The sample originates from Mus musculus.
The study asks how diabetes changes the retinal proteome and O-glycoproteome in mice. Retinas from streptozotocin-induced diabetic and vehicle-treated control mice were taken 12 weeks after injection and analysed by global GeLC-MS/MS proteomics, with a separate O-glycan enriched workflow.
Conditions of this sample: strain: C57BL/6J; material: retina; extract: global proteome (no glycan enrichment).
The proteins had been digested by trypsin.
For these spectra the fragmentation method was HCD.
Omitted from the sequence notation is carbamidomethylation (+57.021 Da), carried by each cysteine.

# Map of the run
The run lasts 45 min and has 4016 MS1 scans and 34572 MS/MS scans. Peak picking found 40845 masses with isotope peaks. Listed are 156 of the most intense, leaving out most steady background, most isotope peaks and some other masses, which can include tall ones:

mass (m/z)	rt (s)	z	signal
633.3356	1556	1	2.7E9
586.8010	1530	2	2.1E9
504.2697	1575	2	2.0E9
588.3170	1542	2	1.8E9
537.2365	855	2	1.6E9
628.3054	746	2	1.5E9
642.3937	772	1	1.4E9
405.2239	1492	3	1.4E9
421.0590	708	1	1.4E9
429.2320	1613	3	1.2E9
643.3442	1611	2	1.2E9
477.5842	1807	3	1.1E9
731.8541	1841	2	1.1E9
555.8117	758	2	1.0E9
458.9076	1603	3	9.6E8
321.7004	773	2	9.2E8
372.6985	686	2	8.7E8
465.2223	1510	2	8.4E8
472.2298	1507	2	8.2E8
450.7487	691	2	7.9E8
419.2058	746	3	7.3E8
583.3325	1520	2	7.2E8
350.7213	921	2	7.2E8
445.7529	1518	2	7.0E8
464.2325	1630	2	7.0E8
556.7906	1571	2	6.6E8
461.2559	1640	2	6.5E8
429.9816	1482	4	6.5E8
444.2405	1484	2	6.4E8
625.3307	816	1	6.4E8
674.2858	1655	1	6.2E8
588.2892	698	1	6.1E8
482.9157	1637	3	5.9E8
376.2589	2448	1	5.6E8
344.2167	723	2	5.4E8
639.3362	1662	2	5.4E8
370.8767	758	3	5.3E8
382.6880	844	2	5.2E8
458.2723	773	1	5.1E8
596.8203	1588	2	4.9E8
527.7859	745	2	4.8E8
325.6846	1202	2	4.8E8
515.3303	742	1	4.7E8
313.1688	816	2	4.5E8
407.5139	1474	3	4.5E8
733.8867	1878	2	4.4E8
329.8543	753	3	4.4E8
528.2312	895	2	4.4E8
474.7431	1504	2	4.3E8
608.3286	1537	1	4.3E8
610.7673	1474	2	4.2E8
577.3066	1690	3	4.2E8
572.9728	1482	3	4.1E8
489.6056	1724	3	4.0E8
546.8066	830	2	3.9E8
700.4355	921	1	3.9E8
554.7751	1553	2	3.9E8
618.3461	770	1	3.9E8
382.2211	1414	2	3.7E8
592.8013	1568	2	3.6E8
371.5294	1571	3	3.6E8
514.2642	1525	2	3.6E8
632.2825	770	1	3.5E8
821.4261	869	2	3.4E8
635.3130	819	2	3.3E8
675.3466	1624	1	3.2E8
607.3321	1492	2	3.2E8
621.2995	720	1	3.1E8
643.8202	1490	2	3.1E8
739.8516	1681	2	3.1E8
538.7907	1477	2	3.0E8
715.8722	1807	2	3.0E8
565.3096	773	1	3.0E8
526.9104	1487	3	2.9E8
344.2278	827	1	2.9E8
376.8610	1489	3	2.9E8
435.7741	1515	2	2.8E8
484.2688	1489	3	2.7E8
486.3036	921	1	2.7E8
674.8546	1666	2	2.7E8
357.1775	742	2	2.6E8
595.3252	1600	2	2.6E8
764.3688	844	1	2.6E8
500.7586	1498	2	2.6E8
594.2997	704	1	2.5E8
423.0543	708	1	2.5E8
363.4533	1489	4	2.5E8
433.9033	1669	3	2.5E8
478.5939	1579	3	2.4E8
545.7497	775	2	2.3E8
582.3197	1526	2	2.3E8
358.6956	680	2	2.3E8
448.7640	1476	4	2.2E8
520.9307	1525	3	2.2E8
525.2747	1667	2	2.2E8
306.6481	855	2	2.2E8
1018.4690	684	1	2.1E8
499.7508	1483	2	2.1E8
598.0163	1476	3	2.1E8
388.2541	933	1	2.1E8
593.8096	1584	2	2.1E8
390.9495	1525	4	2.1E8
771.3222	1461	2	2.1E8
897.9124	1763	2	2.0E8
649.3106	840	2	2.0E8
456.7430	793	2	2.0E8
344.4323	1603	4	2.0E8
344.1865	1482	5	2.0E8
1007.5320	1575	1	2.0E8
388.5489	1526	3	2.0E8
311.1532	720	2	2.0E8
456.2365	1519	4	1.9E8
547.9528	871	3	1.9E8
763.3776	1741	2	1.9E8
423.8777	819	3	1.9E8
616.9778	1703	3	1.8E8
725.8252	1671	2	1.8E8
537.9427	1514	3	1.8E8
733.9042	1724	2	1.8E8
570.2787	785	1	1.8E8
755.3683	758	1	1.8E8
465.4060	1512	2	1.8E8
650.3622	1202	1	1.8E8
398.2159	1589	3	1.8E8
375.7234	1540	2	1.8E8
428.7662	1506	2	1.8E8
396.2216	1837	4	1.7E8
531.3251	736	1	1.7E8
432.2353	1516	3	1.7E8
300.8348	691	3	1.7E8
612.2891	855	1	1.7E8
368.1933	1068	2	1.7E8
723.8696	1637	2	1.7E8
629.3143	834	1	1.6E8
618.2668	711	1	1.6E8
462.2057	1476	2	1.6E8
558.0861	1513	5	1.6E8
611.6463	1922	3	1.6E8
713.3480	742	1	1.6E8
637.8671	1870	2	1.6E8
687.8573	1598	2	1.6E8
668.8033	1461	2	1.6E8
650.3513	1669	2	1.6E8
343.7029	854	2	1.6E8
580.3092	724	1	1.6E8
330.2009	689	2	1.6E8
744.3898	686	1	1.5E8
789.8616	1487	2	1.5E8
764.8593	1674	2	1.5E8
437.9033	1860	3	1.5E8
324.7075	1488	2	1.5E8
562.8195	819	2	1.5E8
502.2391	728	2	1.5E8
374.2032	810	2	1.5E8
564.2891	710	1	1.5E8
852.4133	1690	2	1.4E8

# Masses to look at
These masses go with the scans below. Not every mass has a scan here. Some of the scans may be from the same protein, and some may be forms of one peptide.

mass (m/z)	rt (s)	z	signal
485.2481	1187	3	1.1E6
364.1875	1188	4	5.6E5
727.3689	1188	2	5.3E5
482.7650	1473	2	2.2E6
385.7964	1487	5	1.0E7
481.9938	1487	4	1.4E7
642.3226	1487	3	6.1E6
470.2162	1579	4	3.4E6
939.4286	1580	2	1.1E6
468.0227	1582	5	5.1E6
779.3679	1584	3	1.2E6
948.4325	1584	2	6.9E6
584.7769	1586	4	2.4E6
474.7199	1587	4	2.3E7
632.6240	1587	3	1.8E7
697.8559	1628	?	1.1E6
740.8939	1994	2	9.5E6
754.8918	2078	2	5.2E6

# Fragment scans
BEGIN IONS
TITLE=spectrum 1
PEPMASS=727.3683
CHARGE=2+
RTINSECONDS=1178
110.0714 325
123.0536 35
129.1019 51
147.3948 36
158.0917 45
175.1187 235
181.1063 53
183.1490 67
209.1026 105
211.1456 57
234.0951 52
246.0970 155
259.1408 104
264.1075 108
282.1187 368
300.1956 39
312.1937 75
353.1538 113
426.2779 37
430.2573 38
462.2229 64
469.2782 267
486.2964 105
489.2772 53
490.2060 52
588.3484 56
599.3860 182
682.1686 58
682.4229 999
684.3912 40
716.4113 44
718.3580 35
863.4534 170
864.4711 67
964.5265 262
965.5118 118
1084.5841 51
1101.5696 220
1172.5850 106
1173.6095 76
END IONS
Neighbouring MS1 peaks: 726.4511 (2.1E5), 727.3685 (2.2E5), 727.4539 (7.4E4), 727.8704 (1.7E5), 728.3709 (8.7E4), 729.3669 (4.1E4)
Candidates:
#1 GSHAHTFQVQSVR: 99%
Protein: Beta-crystallin A4 (Cryba4, Q9JJV0)
Identified fragments: {"imm(H)": 110.0714, "y1-NH3": 158.0917, "y1": 175.1187, "b3-H2O": 264.1075, "b3": 282.1187, "b4": 353.1538, "a5": 462.2229, "y4": 489.2772, "b5": 490.2060, "y5": 588.3484, "y6": 716.4113, "p-H2O²⁺": 718.3580, "y8": 964.5265, "y9": 1101.5696}

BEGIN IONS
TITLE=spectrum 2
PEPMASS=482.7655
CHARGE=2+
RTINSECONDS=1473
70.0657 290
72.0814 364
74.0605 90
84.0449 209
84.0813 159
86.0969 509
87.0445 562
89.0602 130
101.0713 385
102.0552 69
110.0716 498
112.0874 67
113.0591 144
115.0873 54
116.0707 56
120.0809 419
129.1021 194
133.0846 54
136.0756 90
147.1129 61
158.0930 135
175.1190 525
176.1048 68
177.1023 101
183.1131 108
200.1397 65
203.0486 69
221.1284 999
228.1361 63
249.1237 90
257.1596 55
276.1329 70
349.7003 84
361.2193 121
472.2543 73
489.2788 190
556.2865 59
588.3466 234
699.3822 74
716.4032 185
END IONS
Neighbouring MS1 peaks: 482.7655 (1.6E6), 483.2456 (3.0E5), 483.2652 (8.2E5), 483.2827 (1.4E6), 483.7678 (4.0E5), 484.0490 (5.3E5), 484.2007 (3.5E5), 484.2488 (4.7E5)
Compared with scan 1, this peptide measures about 489.21 Da lighter. The peaks in common include scan 1's y1, y4, y5 and y6.
Candidates:
#1 TFQVQSVR: 99%
Protein: Beta-crystallin A4 (Cryba4, Q9JJV0)
Identified fragments: {"imm(V)": 72.0814, "a1": 74.0605, "imm(Q-NH3)": 84.0449, "imm(Q)": 101.0713, "imm(R-NH3)": 112.0874, "imm(F)": 120.0809, "y1-NH3": 158.0930, "y1": 175.1190, "internal-QV-CO": 200.1397, "a2": 221.1284, "internal-QV": 228.1361, "b2": 249.1237, "y2-NH3": 257.1596, "internal-FQ": 276.1329, "y6-H2O²⁺": 349.7003, "y3": 361.2193, "y4-NH3": 472.2543, "y4": 489.2788, "y5": 588.3466, "y6-NH3": 699.3822, "y6": 716.4032}

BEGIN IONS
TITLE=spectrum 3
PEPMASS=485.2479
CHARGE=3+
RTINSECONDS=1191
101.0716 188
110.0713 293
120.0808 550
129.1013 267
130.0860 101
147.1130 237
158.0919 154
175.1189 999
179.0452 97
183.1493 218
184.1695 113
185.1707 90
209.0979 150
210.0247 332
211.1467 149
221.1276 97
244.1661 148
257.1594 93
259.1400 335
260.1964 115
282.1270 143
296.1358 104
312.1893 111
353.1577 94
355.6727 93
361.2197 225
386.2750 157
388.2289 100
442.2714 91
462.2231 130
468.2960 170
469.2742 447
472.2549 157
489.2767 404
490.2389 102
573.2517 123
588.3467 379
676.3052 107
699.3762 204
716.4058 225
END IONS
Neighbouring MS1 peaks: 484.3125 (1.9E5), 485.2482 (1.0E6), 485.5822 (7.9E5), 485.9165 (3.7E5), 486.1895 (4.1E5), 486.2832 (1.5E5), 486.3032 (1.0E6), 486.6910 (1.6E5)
Same neutral mass as scan 1, in a different charge state and at about the same time. Shared peaks include scan 1's b4, y1, y4, y5 and y6.
Candidates:
#1 GSHAHTFQVQSVR: 99%
Protein: Beta-crystallin A4 (Cryba4, Q9JJV0)
Identified fragments: {"imm(Q)": 101.0716, "imm(H)": 110.0713, "imm(F)": 120.0808, "y1-NH3": 158.0919, "y1": 175.1189, "y2-NH3": 257.1594, "b6²⁺": 296.1358, "b4": 353.1577, "y3": 361.2197, "y4-NH3": 472.2549, "y4": 489.2767, "b6-H2O": 573.2517, "y5": 588.3467, "y6-NH3": 699.3762, "y6": 716.4058}

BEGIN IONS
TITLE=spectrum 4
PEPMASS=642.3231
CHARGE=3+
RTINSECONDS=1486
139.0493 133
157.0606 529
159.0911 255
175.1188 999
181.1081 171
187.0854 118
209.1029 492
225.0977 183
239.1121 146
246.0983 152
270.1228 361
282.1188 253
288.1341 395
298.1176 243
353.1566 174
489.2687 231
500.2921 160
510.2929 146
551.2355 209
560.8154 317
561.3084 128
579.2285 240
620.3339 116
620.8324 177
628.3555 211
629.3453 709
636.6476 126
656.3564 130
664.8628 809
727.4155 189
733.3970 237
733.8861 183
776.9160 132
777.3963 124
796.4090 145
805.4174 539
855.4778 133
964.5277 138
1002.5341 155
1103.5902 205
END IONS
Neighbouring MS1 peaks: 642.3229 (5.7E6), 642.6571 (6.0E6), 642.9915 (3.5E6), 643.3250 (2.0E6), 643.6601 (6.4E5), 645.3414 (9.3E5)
Candidates:
#1 EWGSHAHTFQVQSVRR: 99%
Protein: Beta-crystallin A4 (Cryba4, Q9JJV0)
Identified fragments: {"imm(W)": 159.0911, "y1": 175.1188, "internal-HA-CO": 181.1081, "internal-HA": 209.1029, "internal-SH": 225.0977, "internal-HT": 239.1121, "internal-GSH": 282.1188, "a2": 288.1341, "b2-H2O": 298.1176, "internal-GSHA": 353.1566, "y4-NH3": 500.2921, "y8²⁺": 510.2929, "y9²⁺": 560.8154, "b5-H2O": 579.2285, "y10-H2O²⁺": 620.3339, "y10-NH3²⁺": 620.8324, "y5-NH3": 628.3555, "y10²⁺": 629.3453, "p-NH3³⁺": 636.6476, "y11-NH3²⁺": 656.3564, "y11²⁺": 664.8628, "y6-NH3": 727.4155, "y12²⁺": 733.3970, "y13²⁺": 776.9160, "y14-H2O²⁺": 796.4090, "y14²⁺": 805.4174, "y7-NH3": 855.4778, "y8-NH3": 1002.5341, "y9-NH3": 1103.5902}

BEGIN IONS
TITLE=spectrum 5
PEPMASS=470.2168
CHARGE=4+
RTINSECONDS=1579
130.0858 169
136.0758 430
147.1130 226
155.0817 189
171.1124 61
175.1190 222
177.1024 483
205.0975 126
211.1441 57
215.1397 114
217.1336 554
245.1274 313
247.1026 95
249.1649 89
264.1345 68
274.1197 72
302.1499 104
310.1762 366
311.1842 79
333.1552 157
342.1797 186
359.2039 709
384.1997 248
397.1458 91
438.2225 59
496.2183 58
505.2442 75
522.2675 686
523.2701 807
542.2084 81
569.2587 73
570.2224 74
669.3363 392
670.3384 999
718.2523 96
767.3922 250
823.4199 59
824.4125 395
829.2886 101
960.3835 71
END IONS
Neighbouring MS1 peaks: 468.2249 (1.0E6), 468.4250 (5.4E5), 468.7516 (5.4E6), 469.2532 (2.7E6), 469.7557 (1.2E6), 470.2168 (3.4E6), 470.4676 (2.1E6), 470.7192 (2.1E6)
Candidates:
#1 GFQYILESD(-18.01)HHSGDYK: 20%
#2 GFQYILE(-18.01)SDHHSGDYK: 10%
#3 GFQYILES(-18.01)DHHSGDYK: 5%
Same sequence; the site is what is uncertain.
Protein: Beta-crystallin A4 (Cryba4, Q9JJV0), if the peptide is right
Identified fragments (first sequence): {"y1-NH3": 130.0858, "imm(Y)": 136.0758, "y1": 147.1130, "a2": 177.1024, "b2": 205.0975, "y2": 310.1762, "b3": 333.1552, "internal-HSGD": 397.1458, "b4": 496.2183, "y5": 569.2587, "y10-NH3²⁺": 570.2224}

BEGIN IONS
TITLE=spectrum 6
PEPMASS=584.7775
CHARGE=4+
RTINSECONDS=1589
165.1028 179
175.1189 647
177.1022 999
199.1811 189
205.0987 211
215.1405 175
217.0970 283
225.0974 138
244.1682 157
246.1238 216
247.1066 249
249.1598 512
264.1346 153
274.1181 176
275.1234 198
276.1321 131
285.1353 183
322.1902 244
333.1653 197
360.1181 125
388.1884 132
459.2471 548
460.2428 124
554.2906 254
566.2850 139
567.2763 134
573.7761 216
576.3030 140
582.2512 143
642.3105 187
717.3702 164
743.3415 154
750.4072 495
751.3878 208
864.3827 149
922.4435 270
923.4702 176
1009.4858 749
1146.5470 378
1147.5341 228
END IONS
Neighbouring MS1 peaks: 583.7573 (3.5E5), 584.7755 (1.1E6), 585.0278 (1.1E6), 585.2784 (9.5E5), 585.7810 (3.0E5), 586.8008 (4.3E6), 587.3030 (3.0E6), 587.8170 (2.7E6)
Candidates:
#1 GFQYILESDHHSGDYKHFR: 99%
Protein: Beta-crystallin A4 (Cryba4, Q9JJV0)
Identified fragments: {"y1": 175.1189, "a2": 177.1022, "b2": 205.0987, "internal-HS": 225.0974, "internal-HH": 275.1234, "internal-HF": 285.1353, "y2": 322.1902, "y3": 459.2471, "y9²⁺": 573.7761, "y10²⁺": 642.3105, "y12²⁺": 743.3415, "y5": 750.4072, "y14²⁺": 864.3827, "y7": 922.4435, "y8": 1009.4858, "y9": 1146.5470}

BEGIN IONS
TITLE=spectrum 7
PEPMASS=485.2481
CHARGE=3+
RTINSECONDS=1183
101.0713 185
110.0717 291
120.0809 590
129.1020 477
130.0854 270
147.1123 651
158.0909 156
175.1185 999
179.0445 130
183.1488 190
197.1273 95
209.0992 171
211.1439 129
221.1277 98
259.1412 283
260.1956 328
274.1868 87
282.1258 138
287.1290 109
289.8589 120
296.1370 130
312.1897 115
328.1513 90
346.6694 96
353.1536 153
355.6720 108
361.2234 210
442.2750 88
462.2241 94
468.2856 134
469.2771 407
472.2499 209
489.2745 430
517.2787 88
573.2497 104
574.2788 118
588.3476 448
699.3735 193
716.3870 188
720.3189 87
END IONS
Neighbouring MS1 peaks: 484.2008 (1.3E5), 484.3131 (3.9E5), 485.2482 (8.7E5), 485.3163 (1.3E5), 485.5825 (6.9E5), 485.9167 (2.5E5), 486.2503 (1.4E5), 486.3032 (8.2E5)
Same neutral mass as scan 1, at another charge and at about the same time. Shared peaks include that scan's b4, y1, y4 and y5.
Candidates:
#1 GSHAHTFQVQSVR: 99%
Protein: Beta-crystallin A4 (Cryba4, Q9JJV0)
Identified fragments: {"imm(Q)": 101.0713, "imm(H)": 110.0717, "imm(F)": 120.0809, "y1-NH3": 158.0909, "y1": 175.1185, "y2": 274.1868, "b6-H2O²⁺": 287.1290, "b6²⁺": 296.1370, "b4": 353.1536, "y3": 361.2234, "y4-NH3": 472.2499, "y4": 489.2745, "b6-H2O": 573.2497, "y5": 588.3476, "y6-NH3": 699.3735, "b7-H2O": 720.3189}

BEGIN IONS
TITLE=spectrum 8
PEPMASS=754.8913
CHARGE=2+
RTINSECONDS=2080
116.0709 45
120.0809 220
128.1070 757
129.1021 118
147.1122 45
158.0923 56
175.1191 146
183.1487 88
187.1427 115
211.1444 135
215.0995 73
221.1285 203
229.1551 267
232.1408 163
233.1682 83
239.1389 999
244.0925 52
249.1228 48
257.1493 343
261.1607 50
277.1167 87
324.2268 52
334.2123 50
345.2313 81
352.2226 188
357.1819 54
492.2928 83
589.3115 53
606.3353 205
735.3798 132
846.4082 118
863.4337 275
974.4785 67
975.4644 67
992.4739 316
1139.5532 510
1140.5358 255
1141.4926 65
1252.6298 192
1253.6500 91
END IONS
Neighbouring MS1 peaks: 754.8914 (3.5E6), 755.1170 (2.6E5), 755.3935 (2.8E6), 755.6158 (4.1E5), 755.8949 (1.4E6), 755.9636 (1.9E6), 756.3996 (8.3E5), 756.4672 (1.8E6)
Candidates:
#1 (+42.01)-LTIFEQENFLGR: 85%
Protein: Beta-crystallin A4 (Cryba4, Q9JJV0)
Identified fragments: {"imm(F)": 120.0809, "a1": 128.1070, "y1-NH3": 158.0923, "y1": 175.1191, "a2": 229.1551, "y2": 232.1408, "b2-H2O": 239.1389, "internal-EN": 244.0925, "internal-FE-CO": 249.1228, "b2": 257.1493, "internal-IF": 261.1607, "internal-FE": 277.1167, "b3-H2O": 352.2226, "y4": 492.2928, "y5-NH3": 589.3115, "y5": 606.3353, "y6": 735.3798, "y7-NH3": 846.4082, "y7": 863.4337, "y8-H2O": 974.4785, "y8-NH3": 975.4644, "y8": 992.4739, "y9": 1139.5532, "y10": 1252.6298}

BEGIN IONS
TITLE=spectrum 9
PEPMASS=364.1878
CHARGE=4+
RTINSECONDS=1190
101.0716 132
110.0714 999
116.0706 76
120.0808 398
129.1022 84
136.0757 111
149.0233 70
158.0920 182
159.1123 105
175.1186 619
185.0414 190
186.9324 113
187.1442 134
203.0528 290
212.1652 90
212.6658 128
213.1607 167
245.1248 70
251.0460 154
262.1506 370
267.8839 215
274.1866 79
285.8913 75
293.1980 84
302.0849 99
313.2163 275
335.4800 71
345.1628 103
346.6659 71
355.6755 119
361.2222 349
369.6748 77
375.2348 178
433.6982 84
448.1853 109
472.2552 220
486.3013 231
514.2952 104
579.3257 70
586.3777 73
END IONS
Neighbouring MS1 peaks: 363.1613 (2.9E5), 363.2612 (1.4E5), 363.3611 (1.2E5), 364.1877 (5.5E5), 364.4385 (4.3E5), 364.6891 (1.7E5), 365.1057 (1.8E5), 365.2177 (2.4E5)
Same neutral mass as scan 7, at another charge and at about the same time. The peaks in common include scan 7's y1, y2 and y3.
Candidates:
#1 GSHAHTFQVQSVR: 85%
Protein: Beta-crystallin A4 (Cryba4, Q9JJV0)
Identified fragments: {"imm(Q)": 101.0716, "imm(H)": 110.0714, "imm(F)": 120.0808, "y1-NH3": 158.0920, "y1": 175.1186, "y2": 274.1866, "y3": 361.2222, "b8²⁺": 433.6982, "y4-NH3": 472.2552}

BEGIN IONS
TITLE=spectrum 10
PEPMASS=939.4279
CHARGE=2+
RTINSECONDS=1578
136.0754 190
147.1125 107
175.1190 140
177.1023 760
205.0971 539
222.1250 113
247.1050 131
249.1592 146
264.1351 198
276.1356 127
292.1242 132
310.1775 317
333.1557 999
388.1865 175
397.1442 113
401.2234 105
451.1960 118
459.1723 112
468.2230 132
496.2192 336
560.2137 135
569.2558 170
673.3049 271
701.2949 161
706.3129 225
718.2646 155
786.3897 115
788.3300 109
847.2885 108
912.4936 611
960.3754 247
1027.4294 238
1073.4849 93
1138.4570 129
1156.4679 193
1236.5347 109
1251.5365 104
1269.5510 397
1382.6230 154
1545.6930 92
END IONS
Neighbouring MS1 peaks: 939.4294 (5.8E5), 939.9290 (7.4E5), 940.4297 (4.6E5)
Candidates:
#1 GFQYILESD(-18.01)HHSGDYK: 65%
#2 GFQYILES(-18.01)DHHSGDYK: 25%
Same sequence; the site is what is uncertain.
Protein: Beta-crystallin A4 (Cryba4, Q9JJV0)
Identified fragments (first sequence): {"imm(Y)": 136.0754, "y1": 147.1125, "a2": 177.1023, "b2": 205.0971, "internal-FQ": 276.1356, "y2": 310.1775, "b3": 333.1557, "internal-HSGD": 397.1442, "internal-SD(-18.01)HH": 459.1723, "a4": 468.2230, "b4": 496.2192, "y5": 569.2558, "y6": 706.3129, "y9": 1027.4294, "y10-H2O": 1138.4570, "y10": 1156.4679, "y11-H2O": 1251.5365, "y11": 1269.5510, "y12": 1382.6230, "y13": 1545.6930}

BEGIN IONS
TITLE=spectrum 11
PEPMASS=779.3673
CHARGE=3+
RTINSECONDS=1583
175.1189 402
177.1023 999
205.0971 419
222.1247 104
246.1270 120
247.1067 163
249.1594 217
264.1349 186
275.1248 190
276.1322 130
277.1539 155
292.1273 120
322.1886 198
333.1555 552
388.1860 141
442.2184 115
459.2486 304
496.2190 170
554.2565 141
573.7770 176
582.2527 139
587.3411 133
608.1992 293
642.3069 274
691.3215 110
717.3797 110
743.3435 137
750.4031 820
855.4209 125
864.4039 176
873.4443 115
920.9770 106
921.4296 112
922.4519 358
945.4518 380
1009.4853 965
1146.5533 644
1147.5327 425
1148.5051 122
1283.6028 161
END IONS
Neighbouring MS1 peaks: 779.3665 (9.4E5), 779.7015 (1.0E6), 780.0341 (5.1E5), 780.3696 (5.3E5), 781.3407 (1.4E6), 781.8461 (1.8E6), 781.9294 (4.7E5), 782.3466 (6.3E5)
The same neutral mass as scan 6, in a different charge state and at about the same time. Shared peaks include scan 6's y3, y5, y7, y8, y9, y9²⁺, y10²⁺ and y12²⁺.
Candidates:
#1 GFQYILESDHHSGDYKHFR: 99%
Protein: Beta-crystallin A4 (Cryba4, Q9JJV0)
Identified fragments: {"y1": 175.1189, "a2": 177.1023, "b2": 205.0971, "internal-YI-CO": 249.1594, "internal-QY-CO": 264.1349, "internal-HH": 275.1248, "internal-FQ": 276.1322, "internal-YI": 277.1539, "internal-QY": 292.1273, "y2": 322.1886, "b3": 333.1555, "y3-NH3": 442.2184, "y3": 459.2486, "b4": 496.2190, "y9²⁺": 573.7770, "y4": 587.3411, "y10²⁺": 642.3069, "y12²⁺": 743.3435, "y5": 750.4031, "y14²⁺": 864.4039, "b8-NH3": 921.4296, "y7": 922.4519, "y8": 1009.4853, "y9": 1146.5533, "y10": 1283.6028}

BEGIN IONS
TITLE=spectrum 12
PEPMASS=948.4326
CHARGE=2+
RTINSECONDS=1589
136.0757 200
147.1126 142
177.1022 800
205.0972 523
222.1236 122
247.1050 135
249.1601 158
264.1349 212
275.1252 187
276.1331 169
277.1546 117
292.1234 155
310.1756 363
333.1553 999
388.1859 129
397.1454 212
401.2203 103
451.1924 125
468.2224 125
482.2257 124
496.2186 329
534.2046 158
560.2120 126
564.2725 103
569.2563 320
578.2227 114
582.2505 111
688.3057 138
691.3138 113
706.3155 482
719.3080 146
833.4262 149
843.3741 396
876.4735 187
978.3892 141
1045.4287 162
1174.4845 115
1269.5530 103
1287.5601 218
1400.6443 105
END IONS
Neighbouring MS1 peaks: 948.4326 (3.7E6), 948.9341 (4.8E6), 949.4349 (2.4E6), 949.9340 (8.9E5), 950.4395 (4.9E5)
Relative to scan 11, this peptide measures about 440.23 Da lighter. The peaks in common include scan 11's b2, b3 and b4. Moved by the same mass: scan 11's y4 to 147.1126 (y1 here), y5 to 310.1756 (y2 here), y7 to 482.2257 (y4 here), y8 to 569.2563 (y5 here), y9 to 706.3155 (y6 here).
Candidates:
#1 GFQYILESDHHSGDYK: 99%
Protein: Beta-crystallin A4 (Cryba4, Q9JJV0)
Identified fragments: {"imm(Y)": 136.0757, "y1": 147.1126, "a2": 177.1022, "b2": 205.0972, "internal-YI-CO": 249.1601, "internal-HH": 275.1252, "internal-FQ": 276.1331, "internal-YI": 277.1546, "y2": 310.1756, "b3": 333.1553, "internal-HSGD": 397.1454, "a4": 468.2224, "y4": 482.2257, "b4": 496.2186, "y5": 569.2563, "y6-H2O": 688.3057, "y6": 706.3155, "b7-H2O": 833.4262, "y7": 843.3741, "y9": 1045.4287, "y10": 1174.4845, "y11-H2O": 1269.5530, "y11": 1287.5601, "y12": 1400.6443}

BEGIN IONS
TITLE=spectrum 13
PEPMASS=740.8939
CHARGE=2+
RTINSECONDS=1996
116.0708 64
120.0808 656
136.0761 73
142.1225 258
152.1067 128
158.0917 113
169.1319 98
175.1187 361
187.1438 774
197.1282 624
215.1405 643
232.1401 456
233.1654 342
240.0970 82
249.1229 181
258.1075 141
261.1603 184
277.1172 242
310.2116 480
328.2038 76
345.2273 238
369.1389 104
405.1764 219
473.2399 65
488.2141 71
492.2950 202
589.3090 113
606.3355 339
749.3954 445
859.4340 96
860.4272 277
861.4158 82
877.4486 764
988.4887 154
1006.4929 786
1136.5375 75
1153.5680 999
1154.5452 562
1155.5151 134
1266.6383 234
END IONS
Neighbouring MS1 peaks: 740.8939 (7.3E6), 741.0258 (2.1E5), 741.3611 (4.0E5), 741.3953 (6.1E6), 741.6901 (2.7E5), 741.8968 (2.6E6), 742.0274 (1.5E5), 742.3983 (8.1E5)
Against scan 8, this peptide measures about 27.99 Da lighter. Recurring here: that scan's y1, y2, y4 and y5.
Candidates:
#1 LTIFEQE(+14.02)NFLGR: 90%
Protein: Beta-crystallin A4 (Cryba4, Q9JJV0)
Identified fragments: {"imm(F)": 120.0808, "y1-NH3": 158.0917, "y1": 175.1187, "a2": 187.1438, "b2-H2O": 197.1282, "b2": 215.1405, "y2": 232.1401, "internal-IF-CO": 233.1654, "internal-EQ-H2O": 240.0970, "internal-FE-CO": 249.1229, "internal-EQ": 258.1075, "internal-IF": 261.1603, "internal-FE": 277.1172, "b3-H2O": 310.2116, "y3-NH3": 328.2038, "y3": 345.2273, "internal-FEQ": 405.1764, "y4": 492.2950, "y5-NH3": 589.3090, "y5": 606.3355, "y6": 749.3954, "y7-H2O": 859.4340, "y7-NH3": 860.4272, "y7": 877.4486, "y8-H2O": 988.4887, "y8": 1006.4929, "y9-NH3": 1136.5375, "y9": 1153.5680, "y10": 1266.6383}

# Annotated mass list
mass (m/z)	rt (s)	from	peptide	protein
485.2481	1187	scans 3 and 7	GSHAHTFQVQSVR	Cryba4
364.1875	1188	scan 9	GSHAHTFQVQSVR	Cryba4
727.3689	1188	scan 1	GSHAHTFQVQSVR	Cryba4
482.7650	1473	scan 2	TFQVQSVR	Cryba4
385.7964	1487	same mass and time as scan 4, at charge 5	EWGSHAHTFQVQSVRR	Cryba4
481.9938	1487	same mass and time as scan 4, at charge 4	EWGSHAHTFQVQSVRR	Cryba4
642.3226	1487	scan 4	EWGSHAHTFQVQSVRR	Cryba4
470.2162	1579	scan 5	GFQYILESD(-18.01)HHSGDYK (only a guess)	Cryba4, if the peptide is right
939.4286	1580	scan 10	GFQYILESD(-18.01)HHSGDYK (site uncertain)	Cryba4
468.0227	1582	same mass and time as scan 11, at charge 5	GFQYILESDHHSGDYKHFR	Cryba4
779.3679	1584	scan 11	GFQYILESDHHSGDYKHFR	Cryba4
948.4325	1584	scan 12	GFQYILESDHHSGDYK	Cryba4
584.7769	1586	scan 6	GFQYILESDHHSGDYKHFR	Cryba4
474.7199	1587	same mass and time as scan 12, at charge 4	GFQYILESDHHSGDYK	Cryba4
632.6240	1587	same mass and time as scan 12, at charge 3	GFQYILESDHHSGDYK	Cryba4
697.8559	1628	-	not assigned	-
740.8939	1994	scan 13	LTIFEQE(+14.02)NFLGR	Cryba4
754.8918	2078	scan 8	(+42.01)-LTIFEQENFLGR	Cryba4

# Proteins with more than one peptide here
- Scans 1, 2, 3, 4, 6, 7, 8, 9, 10, 11, 12 and 13: 6 peptides of Beta-crystallin A4 (Cryba4, Q9JJV0). These scans cover residues 107-118 and 159-193 of its 196 residues. Scan 5 may belong here too.